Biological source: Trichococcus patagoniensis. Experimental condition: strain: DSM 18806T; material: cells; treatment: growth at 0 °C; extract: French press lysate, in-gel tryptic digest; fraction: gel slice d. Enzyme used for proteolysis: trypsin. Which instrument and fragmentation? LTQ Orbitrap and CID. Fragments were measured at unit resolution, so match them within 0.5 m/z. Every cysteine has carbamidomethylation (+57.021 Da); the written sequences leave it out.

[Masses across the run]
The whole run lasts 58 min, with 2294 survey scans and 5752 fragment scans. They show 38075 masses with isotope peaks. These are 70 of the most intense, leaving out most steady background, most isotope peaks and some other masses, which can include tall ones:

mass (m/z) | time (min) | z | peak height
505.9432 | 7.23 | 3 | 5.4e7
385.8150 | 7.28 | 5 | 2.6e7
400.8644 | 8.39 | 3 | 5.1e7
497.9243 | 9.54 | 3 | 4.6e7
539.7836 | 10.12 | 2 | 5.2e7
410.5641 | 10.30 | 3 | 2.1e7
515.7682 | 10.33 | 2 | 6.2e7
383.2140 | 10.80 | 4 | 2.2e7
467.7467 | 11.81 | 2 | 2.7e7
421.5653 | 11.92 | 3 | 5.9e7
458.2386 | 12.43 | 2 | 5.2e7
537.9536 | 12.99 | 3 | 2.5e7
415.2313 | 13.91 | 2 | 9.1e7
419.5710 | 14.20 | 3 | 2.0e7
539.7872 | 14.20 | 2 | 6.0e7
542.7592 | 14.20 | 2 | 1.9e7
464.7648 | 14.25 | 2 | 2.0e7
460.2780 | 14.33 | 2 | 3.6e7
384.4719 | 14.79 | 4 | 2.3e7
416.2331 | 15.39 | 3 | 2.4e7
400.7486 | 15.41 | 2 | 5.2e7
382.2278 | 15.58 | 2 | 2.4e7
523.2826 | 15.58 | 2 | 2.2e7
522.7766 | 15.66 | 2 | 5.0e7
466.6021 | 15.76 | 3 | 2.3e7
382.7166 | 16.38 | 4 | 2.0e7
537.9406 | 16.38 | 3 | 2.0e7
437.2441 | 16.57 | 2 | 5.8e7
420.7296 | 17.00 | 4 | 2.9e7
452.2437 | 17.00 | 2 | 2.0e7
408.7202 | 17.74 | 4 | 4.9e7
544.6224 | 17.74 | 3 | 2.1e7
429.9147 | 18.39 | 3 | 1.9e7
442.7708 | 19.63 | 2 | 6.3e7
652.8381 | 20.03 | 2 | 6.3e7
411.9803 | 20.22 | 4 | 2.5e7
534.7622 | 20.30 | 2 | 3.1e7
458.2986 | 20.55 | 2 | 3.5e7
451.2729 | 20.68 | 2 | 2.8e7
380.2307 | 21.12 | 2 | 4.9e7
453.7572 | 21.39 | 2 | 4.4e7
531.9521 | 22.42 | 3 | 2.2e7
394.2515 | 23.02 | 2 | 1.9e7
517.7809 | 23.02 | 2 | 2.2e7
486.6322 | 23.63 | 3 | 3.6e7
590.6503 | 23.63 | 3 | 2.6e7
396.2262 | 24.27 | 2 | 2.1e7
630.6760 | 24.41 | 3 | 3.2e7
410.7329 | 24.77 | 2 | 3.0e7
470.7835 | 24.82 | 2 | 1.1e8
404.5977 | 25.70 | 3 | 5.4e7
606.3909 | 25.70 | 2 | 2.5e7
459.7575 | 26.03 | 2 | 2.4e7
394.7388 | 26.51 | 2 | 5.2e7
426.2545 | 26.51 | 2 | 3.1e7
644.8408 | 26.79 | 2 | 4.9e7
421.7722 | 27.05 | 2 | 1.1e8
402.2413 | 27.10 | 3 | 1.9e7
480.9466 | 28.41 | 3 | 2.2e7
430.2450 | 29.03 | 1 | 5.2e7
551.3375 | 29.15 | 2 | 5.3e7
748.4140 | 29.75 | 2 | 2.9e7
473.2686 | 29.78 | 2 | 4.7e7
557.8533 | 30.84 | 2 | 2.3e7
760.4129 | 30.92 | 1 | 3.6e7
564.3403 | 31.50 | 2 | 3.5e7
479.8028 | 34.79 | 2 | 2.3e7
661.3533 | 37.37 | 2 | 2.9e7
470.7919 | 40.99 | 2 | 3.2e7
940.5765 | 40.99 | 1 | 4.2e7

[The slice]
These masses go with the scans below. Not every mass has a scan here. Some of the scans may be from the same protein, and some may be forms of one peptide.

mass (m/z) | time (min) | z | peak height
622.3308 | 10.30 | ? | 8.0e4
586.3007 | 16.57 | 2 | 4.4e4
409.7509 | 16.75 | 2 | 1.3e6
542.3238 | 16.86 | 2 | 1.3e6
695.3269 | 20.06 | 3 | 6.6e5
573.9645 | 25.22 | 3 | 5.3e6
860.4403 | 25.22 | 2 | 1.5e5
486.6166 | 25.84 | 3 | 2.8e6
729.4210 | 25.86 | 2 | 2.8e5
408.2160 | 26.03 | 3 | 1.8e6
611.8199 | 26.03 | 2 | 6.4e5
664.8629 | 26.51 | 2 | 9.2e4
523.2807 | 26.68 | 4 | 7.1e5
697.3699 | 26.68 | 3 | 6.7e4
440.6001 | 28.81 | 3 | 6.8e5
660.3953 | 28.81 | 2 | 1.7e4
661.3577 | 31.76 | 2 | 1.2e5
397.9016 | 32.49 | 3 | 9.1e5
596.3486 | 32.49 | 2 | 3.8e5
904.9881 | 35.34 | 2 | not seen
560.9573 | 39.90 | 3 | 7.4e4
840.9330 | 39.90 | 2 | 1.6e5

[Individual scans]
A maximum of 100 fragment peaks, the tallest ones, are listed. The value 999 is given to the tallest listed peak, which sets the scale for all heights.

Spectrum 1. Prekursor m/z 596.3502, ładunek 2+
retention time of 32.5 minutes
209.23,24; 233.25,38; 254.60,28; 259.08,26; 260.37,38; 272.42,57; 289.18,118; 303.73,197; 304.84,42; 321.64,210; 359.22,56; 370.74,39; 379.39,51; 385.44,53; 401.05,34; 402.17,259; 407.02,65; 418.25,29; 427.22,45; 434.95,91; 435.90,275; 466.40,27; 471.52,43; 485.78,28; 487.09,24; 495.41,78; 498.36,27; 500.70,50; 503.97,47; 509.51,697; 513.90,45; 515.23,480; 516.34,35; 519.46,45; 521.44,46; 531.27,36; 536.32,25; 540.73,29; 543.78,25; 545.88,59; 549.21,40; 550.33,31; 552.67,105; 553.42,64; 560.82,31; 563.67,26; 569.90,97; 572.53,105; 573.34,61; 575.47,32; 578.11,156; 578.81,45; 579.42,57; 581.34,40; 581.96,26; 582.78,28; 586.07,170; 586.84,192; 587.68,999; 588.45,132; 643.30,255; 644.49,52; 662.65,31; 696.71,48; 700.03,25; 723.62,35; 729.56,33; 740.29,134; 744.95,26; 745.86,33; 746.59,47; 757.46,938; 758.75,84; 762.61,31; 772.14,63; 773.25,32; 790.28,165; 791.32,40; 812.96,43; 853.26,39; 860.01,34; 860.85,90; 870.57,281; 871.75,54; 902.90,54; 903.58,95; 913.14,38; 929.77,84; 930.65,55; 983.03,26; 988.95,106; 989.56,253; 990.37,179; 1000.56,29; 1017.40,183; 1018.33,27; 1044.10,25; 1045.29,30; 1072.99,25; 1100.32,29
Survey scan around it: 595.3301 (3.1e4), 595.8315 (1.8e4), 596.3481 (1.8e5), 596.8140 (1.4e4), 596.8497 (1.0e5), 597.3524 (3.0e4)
Candidate: SSFINKLINR
Est. probability: 0.99
Also possible: none close
Marked peaks: [(289.18, "y2"), (402.17, "y3"), (515.23, "y4"), (643.30, "y5"), (757.46, "y6"), (870.57, "y7"), (435.90, "y7++"), (552.67, "y9++"), (434.95, "b4"), (549.21, "b5"), (790.28, "b7"), (903.58, "b8"), (740.29, "y6-NH3"), (531.27, "b5-H2O"), (509.51, "y8++ or b9++"), (1017.40, "b9 or y8"), (587.68, "precursor-H2O++"), (516.34, "y4 M+1"), (644.49, "y5 M+1"), (791.32, "b7 M+1"), (871.75, "y7 M+1")]

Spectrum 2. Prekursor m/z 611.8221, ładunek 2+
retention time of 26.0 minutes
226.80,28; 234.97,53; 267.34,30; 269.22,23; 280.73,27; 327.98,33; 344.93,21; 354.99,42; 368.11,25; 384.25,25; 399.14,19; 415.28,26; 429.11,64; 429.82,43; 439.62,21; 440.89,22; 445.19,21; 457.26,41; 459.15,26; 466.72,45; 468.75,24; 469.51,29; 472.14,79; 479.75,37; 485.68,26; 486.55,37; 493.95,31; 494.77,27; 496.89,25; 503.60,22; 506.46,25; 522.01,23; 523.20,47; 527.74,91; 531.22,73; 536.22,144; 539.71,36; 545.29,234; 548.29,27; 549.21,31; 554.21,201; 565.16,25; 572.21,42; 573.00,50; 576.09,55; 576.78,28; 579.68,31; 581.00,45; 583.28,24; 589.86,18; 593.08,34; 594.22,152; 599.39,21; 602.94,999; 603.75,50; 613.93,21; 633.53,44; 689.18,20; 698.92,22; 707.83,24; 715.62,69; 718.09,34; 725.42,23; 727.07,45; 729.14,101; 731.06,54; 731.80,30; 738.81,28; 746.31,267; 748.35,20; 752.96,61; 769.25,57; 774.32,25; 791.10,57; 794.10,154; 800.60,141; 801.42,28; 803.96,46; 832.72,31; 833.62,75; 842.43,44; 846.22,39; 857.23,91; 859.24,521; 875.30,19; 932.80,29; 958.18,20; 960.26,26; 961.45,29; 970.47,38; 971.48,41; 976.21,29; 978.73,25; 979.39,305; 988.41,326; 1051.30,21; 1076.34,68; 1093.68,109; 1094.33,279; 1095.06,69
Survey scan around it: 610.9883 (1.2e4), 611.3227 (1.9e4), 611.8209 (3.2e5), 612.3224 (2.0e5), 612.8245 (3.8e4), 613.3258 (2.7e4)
Candidate: KDGKFGLIETD
Est. probability: 0.99
Also possible: none close
Marked peaks: [(234.97, "y2"), (794.10, "y7"), (979.39, "y9"), (1094.33, "y10"), (429.11, "b4"), (746.31, "b7"), (859.24, "b8"), (988.41, "b9"), (545.29, "b10++"), (572.21, "y5-H2O"), (729.14, "b7-NH3"), (842.43, "b8-NH3"), (970.47, "b9-H2O"), (971.48, "b9-NH3"), (536.22, "b10-H2O++"), (602.94, "precursor-H2O++")]

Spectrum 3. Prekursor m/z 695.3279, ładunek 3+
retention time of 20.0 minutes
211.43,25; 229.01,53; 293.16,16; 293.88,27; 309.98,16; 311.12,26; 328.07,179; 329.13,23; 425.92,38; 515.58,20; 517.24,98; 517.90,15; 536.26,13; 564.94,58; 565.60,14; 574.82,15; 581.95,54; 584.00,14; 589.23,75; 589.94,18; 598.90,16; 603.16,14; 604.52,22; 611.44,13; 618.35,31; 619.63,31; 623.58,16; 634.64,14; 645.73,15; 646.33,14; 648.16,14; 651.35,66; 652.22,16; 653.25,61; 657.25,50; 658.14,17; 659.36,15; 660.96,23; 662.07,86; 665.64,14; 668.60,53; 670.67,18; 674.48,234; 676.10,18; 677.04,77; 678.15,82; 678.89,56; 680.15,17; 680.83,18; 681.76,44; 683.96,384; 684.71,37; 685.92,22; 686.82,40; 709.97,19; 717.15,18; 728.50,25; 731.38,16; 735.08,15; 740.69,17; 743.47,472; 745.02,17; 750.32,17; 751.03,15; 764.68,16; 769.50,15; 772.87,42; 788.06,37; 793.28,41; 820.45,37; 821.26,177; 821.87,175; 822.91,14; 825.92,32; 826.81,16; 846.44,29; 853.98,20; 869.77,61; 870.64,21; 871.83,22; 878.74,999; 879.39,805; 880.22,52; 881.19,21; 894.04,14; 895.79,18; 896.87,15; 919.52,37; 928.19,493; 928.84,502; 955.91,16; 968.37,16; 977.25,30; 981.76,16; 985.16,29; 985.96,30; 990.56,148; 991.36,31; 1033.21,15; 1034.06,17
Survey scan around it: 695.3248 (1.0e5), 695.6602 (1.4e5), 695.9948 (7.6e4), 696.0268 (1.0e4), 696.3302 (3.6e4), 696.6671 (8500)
Candidate: NNVDGVYSSDPM[Oxidation]KDLNATK
Est. probability: 0.99
Also possible: none close
Marked peaks: [(618.35, "y11++"), (662.07, "y12++"), (743.47, "y13++"), (821.87, "y15++"), (878.74, "y16++"), (928.84, "y17++"), (229.01, "b2"), (328.07, "b3"), (311.12, "b3-NH3"), (517.24, "y9++ or b10-H2O++")]

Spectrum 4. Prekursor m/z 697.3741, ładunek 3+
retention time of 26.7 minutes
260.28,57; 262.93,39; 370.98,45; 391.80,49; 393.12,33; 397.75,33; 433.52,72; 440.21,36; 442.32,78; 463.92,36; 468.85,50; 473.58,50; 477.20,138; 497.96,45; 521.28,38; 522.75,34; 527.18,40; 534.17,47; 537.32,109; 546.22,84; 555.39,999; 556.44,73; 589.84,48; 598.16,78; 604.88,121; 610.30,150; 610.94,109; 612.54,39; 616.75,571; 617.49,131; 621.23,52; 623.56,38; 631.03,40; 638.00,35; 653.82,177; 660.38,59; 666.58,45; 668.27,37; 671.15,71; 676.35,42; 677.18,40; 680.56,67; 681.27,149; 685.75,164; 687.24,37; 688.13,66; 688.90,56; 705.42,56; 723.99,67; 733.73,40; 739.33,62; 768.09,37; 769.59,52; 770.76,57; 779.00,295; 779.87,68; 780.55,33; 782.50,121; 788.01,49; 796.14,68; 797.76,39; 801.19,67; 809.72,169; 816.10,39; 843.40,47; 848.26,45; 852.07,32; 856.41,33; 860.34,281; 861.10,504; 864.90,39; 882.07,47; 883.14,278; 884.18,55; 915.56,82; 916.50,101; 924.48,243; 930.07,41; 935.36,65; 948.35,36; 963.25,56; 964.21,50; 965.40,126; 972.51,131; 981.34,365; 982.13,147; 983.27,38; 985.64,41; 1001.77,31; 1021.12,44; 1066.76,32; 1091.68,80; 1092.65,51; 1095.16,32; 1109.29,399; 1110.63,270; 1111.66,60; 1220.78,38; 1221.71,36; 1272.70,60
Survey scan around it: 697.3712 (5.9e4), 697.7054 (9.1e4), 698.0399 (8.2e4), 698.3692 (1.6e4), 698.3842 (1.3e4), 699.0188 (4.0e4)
Candidate: LEKYFSNVPETTAHVNLK
Est. probability: 0.99
Also possible: none close
Marked peaks: [(610.30, "y5"), (782.50, "y7"), (1109.29, "y10"), (555.39, "y10++"), (604.88, "y11++"), (779.00, "y14++"), (860.34, "y15++"), (924.48, "y16++"), (616.75, "y16+++"), (534.17, "b4"), (981.34, "b8"), (809.72, "b14++"), (972.51, "b17++"), (546.22, "y10-H2O++"), (681.27, "y6 or b5"), (915.56, "y16-H2O++ or b16++")]

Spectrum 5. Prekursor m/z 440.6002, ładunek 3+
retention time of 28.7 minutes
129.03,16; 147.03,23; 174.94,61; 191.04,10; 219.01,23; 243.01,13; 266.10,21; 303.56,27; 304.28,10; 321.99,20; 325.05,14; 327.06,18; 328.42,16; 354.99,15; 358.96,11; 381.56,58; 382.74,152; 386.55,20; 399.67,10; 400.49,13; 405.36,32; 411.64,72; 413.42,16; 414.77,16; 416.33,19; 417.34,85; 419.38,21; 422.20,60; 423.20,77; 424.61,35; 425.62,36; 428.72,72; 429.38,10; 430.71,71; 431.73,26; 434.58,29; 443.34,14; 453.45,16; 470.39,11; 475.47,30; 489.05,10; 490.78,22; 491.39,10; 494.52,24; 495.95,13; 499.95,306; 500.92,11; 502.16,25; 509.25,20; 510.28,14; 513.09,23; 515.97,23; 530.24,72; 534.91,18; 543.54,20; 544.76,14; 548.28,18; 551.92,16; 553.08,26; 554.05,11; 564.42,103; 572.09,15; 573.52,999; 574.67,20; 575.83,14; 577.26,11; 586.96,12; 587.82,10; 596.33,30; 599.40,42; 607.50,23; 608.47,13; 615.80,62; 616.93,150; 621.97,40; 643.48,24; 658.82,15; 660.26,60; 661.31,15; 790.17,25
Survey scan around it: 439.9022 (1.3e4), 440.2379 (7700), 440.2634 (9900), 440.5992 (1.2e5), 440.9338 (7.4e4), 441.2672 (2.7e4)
Relative to scan 1, the neutral mass is about 128.09 Da heavier. Moved by the same mass, divided by the ion's charge: scan 1's y2 to 417.34 (y3 here), y3 to 530.24 (y4 here), y4 to 643.48 (y5 here), y7++ to 499.95 (y8++ here), y9++ to 616.93 (y10++ here).
Candidate: SSFINKLINRK
Est. probability: 0.99
Also possible: none close
Marked peaks: [(417.34, "y3"), (530.24, "y4"), (643.48, "y5"), (499.95, "y8++"), (573.52, "y9++"), (382.74, "y9+++"), (616.93, "y10++"), (174.94, "b2"), (564.42, "y9-H2O++")]

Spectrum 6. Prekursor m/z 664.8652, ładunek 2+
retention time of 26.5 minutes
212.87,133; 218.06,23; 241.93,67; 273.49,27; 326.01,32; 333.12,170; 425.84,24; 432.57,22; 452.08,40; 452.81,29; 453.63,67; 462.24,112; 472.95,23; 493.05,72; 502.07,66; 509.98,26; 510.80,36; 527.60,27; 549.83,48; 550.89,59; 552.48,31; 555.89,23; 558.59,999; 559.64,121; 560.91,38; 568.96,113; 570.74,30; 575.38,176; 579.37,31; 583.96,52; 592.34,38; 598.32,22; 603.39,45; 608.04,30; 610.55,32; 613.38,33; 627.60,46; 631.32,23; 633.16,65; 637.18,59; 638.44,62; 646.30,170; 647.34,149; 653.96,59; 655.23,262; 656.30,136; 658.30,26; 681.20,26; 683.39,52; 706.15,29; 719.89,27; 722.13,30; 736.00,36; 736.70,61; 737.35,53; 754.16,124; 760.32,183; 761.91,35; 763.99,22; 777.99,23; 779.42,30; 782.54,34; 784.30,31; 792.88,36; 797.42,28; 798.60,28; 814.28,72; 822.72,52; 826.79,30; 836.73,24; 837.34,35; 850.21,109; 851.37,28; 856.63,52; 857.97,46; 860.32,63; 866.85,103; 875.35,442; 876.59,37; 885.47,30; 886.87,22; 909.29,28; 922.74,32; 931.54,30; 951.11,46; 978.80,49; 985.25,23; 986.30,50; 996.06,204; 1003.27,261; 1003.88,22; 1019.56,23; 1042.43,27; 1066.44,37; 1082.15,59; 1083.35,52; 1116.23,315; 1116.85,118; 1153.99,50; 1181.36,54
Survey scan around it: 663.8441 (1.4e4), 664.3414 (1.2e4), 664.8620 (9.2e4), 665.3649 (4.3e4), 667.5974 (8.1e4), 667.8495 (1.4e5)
Candidate: LVIQDNALESAR
Est. probability: 0.99
Also possible: none close
Marked peaks: [(333.12, "y3"), (462.24, "y4"), (575.38, "y5"), (646.30, "y6"), (760.32, "y7"), (875.35, "y8"), (1003.27, "y9"), (1116.23, "y10"), (558.59, "y10++"), (212.87, "b2"), (683.39, "b6"), (754.16, "b7"), (737.35, "b7-NH3"), (850.21, "b8-NH3"), (1066.44, "b10-NH3"), (851.37, "b8-NH3 M+1")]

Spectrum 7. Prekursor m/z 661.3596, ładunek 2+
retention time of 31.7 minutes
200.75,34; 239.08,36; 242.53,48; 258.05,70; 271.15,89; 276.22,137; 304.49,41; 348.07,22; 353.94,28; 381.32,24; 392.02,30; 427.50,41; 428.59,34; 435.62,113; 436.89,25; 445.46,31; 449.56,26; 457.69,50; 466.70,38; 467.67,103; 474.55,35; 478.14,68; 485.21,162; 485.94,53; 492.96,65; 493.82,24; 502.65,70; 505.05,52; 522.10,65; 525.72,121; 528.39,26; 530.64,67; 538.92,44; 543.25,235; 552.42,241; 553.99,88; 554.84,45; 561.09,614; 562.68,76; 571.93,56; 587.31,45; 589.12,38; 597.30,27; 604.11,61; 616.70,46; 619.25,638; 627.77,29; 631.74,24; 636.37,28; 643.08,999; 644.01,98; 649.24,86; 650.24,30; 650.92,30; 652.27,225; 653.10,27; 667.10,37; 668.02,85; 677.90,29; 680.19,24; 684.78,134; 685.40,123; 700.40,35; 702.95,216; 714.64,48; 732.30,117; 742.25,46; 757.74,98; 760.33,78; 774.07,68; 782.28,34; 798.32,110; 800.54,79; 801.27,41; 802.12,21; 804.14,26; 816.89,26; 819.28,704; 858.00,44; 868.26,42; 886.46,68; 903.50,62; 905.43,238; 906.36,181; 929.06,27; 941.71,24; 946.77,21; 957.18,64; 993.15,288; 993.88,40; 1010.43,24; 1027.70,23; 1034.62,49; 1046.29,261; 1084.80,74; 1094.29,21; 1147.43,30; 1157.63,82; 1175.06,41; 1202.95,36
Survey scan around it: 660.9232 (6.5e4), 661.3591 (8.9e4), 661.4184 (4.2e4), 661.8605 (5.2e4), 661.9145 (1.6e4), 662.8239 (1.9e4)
Candidate: SLQSSSLPFVEK
Est. probability: 0.99
Also possible: none close
Marked peaks: [(276.22, "y2"), (522.10, "y4"), (619.25, "y5"), (732.30, "y6"), (819.28, "y7"), (993.15, "y9"), (561.09, "y10++"), (1046.29, "b10"), (258.05, "y2-H2O"), (801.27, "y7-H2O"), (485.21, "b5-H2O"), (685.40, "b7-H2O"), (782.28, "b8-H2O"), (1157.63, "b11-H2O"), (652.27, "precursor-H2O++"), (802.12, "y7-H2O M+1")]

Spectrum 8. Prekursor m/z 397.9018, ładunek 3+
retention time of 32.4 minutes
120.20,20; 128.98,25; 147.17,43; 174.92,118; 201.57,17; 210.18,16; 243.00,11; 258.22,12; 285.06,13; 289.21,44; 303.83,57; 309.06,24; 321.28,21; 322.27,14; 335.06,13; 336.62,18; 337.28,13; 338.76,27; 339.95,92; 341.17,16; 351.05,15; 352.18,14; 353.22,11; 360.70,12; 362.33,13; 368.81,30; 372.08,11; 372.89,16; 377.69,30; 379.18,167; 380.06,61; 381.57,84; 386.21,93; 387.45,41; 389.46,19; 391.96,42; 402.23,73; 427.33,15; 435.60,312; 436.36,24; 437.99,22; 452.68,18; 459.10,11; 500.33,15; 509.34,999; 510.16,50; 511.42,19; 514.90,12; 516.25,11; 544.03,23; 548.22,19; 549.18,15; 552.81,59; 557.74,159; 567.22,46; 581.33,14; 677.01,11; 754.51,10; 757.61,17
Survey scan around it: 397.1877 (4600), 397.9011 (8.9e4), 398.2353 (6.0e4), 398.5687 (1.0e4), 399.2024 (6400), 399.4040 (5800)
Same neutral mass as scan 1, in a different charge state and at about the same time. Shared peaks include scan 1's y2, y3, y7++ and y9++.
Candidate: SSFINKLINR
Est. probability: 0.99
Also possible: none close
Marked peaks: [(289.21, "y2"), (402.23, "y3"), (379.18, "y6++"), (435.60, "y7++"), (552.81, "y9++"), (147.17, "a2"), (174.92, "b2 or y1"), (509.34, "y8++ or b9++"), (391.96, "precursor-H2O+++")]

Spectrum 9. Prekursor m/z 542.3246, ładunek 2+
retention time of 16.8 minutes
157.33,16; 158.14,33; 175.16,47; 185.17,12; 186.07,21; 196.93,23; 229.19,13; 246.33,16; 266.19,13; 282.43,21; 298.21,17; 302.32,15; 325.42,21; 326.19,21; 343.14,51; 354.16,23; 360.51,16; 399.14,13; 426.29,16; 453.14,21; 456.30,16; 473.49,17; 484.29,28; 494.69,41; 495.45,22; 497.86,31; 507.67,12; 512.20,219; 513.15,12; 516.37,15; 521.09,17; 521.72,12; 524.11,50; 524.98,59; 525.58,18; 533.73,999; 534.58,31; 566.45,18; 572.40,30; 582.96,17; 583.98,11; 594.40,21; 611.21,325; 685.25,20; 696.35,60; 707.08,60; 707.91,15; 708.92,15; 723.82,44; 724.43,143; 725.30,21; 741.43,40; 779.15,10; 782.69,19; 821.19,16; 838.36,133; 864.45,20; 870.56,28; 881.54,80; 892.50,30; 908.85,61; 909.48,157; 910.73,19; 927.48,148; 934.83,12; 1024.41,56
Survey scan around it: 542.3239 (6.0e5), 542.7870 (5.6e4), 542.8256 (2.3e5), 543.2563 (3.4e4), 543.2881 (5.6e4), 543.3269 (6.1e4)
Candidate: RGANIVLNAR
Est. probability: 0.99
Also possible: none close
Marked peaks: [(175.16, "y1"), (572.40, "y5"), (685.25, "y6"), (870.56, "y8"), (927.48, "y9"), (512.20, "b5"), (611.21, "b6"), (724.43, "b7"), (838.36, "b8"), (909.48, "b9"), (158.14, "y1-NH3"), (196.93, "b2-NH3"), (594.40, "b6-NH3"), (892.50, "b9-NH3"), (186.07, "a2"), (484.29, "a5"), (696.35, "a7"), (881.54, "a9"), (533.73, "precursor-H2O++"), (513.15, "b5 M+1"), (725.30, "b7 M+1")]

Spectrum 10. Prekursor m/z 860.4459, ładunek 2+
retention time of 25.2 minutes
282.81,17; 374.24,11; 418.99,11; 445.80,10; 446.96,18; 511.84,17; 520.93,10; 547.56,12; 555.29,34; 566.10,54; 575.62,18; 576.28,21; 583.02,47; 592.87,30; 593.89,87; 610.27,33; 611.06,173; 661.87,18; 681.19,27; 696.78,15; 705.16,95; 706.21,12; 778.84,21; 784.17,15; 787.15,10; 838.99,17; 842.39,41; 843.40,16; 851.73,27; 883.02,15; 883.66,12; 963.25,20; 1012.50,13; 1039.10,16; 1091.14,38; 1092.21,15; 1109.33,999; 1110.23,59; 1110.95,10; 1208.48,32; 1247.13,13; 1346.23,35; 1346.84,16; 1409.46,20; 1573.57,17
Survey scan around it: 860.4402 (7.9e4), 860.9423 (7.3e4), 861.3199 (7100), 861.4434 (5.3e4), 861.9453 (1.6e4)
Compared with scan 4, the neutral mass is about 370.22 Da lighter. Recurring here: that scan's y5, y10, y10++ and y14++. Shifted by that mass: scan 4's b8 to 611.06 (b5 here).
Candidate: YFSNVPETTAHVNLK
Est. probability: 0.99
Also possible: none close
Marked peaks: [(610.27, "y5"), (681.19, "y6"), (1109.33, "y10"), (555.29, "y10++"), (1208.48, "y11"), (1409.46, "y13"), (705.16, "y13++"), (778.84, "y14++"), (611.06, "b5"), (1346.23, "b12"), (1573.57, "b14"), (593.89, "b5-NH3"), (583.02, "a5")]

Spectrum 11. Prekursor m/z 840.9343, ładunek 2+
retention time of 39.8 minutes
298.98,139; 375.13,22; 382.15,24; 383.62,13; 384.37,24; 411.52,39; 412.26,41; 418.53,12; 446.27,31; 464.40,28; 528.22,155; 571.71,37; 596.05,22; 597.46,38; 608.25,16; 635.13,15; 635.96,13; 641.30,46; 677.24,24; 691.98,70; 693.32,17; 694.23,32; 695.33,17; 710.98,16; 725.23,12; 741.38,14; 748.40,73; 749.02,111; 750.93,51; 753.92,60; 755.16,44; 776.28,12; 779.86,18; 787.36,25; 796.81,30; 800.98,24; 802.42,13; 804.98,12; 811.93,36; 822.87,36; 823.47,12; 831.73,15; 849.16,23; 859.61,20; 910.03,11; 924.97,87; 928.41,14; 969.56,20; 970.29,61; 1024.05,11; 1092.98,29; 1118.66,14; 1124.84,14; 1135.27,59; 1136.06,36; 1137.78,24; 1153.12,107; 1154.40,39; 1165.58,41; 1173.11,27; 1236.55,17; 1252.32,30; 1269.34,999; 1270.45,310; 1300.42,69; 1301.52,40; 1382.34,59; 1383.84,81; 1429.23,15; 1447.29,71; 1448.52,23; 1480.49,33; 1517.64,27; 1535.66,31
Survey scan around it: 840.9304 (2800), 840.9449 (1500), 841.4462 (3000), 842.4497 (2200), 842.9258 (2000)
Candidate: ALNLPSDESLIM[Oxidation]FSK
Est. probability: 0.99
Also possible: none close
Marked peaks: [(528.22, "y4"), (641.30, "y5"), (970.29, "y8"), (1269.34, "y11"), (1382.34, "y12"), (749.02, "y13++"), (298.98, "b3"), (596.05, "b6"), (1153.12, "b11"), (1300.42, "b12"), (1154.40, "y10-H2O"), (1252.32, "y11-NH3"), (694.23, "b7-NH3"), (1135.27, "b11-H2O"), (1517.64, "b14-NH3"), (695.33, "b7-NH3 M+1"), (1270.45, "y11 M+1"), (1301.52, "b12 M+1")]

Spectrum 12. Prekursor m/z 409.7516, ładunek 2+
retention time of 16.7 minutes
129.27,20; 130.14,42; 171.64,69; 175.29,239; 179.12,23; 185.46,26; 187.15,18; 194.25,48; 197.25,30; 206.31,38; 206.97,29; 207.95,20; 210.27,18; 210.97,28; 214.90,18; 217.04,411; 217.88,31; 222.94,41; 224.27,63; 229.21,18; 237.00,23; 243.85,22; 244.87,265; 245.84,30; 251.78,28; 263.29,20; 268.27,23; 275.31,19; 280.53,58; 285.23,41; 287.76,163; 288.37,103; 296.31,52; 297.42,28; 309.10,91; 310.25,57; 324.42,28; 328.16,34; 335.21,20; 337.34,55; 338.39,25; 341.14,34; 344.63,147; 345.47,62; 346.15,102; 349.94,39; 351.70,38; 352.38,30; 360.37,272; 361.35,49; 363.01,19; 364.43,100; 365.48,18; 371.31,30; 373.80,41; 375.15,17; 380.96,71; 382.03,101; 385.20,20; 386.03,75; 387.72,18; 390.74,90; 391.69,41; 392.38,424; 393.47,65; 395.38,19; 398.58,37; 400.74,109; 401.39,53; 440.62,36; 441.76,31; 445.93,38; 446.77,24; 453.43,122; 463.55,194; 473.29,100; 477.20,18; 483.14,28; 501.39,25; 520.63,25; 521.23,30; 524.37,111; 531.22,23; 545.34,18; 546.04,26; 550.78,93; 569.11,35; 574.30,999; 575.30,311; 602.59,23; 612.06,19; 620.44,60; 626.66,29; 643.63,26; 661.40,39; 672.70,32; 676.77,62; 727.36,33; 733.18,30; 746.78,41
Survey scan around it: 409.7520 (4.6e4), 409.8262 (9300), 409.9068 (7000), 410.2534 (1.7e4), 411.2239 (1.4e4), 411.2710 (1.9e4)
Candidate: not identified

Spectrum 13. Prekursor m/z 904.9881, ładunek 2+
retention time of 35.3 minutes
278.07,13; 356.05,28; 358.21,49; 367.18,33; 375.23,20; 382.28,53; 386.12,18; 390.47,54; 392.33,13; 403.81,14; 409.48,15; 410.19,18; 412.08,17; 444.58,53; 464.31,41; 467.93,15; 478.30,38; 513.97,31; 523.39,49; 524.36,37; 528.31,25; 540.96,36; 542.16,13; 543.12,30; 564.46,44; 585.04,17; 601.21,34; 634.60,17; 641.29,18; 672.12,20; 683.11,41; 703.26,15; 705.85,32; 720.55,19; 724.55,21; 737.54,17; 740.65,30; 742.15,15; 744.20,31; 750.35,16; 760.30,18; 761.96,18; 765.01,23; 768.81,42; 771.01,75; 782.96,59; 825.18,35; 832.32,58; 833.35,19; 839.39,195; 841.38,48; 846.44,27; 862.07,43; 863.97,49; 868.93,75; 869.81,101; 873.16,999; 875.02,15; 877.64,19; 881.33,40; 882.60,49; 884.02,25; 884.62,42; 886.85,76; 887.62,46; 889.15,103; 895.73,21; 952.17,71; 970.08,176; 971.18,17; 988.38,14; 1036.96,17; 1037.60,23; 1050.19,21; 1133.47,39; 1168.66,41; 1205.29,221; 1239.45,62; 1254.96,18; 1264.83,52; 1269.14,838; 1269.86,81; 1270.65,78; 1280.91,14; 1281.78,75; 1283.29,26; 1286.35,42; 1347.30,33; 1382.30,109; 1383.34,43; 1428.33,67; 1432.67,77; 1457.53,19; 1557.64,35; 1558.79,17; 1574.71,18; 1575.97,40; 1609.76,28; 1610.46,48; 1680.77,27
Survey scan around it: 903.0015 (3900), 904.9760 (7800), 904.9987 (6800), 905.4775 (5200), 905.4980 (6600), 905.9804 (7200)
Compared with scan 11, this peptide measures about 128.11 Da heavier. Shared peaks include scan 11's y8, y11 and y12. Moved by the same mass: that scan's b12 to 1428.33 (b13 here).
Candidate: KALNLPSDESLIM[Oxidation]FSK
Est. probability: 0.90
Also possible: none close
Marked peaks: [(970.08, "y8"), (543.12, "y9++"), (1269.14, "y11"), (1382.30, "y12"), (839.39, "b8"), (1428.33, "b13"), (952.17, "y8-H2O"), (895.73, "precursor-H2O++"), (971.18, "y8 M+1"), (1383.34, "y12 M+1")]

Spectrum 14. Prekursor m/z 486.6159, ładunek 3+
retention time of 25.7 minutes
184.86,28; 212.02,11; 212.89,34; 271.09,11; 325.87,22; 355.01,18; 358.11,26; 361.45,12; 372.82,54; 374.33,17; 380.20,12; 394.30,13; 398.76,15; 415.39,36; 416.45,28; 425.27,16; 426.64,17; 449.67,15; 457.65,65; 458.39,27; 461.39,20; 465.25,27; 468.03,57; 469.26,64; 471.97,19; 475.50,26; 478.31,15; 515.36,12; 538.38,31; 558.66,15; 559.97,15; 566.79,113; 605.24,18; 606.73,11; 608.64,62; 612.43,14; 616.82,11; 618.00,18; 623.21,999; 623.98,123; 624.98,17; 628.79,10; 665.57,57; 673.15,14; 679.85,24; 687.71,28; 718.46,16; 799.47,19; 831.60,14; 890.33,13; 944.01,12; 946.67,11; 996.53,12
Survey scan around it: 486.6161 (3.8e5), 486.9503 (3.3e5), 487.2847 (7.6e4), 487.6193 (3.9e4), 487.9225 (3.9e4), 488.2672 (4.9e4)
Candidate: VILGEDIGTTVRGK
Est. probability: 0.99
Also possible: none close
Marked peaks: [(538.38, "y10++"), (566.79, "y11++"), (623.21, "y12++"), (679.85, "y13++")]

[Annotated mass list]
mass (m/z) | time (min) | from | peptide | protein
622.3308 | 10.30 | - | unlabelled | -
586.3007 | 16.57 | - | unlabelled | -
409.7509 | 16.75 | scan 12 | unlabelled | -
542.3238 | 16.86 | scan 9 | RGANIVLNAR | 3-oxoacyl-[acyl-carrier-protein] reductase (A0A2T5IKF3)
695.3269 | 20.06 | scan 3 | NNVDGVYSSDPM[Oxidation]KDLNATK | pyrH
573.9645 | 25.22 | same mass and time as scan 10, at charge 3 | YFSNVPETTAHVNLK | hpf
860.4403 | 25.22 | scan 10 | YFSNVPETTAHVNLK | hpf
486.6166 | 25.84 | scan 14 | VILGEDIGTTVRGK | pyrH
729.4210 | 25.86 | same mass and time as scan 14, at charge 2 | VILGEDIGTTVRGK | pyrH
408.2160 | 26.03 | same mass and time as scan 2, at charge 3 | KDGKFGLIETD | hpf
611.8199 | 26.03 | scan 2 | KDGKFGLIETD | hpf
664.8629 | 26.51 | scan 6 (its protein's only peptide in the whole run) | LVIQDNALESAR | mecA (rests on one peptide)
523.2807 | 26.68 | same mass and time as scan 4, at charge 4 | LEKYFSNVPETTAHVNLK | hpf
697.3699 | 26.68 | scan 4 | LEKYFSNVPETTAHVNLK | hpf
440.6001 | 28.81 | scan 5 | SSFINKLINRK | engB
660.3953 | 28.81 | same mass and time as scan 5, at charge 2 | SSFINKLINRK | engB
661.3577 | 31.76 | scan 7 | SLQSSSLPFVEK | Sugar-phosphatase (A0A2T5IAF7)
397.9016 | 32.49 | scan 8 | SSFINKLINR | engB
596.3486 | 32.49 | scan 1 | SSFINKLINR | engB
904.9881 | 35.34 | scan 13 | KALNLPSDESLIM[Oxidation]FSK | engB
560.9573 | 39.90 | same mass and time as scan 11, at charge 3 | ALNLPSDESLIM[Oxidation]FSK | engB
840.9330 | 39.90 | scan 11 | ALNLPSDESLIM[Oxidation]FSK | engB

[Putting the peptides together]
- Scans 1, 5, 8, 11 and 13: 4 peptides of Probable GTP-binding protein EngB (engB, A0A2T5ILL3). These scans cover residues 37-47 and 161-176 of its 202 residues.
- Scans 2, 4 and 10: 3 peptides of Ribosome hibernation promoting factor (hpf, A0A2T5IMJ6). These scans cover residues 28-45 and 175-185 of its 185 residues.
- Scans 3 and 14: 2 peptides of Uridylate kinase (pyrH, A0A2T5IKA7). These scans cover residues 163-181 and 227-240 of its 240 residues.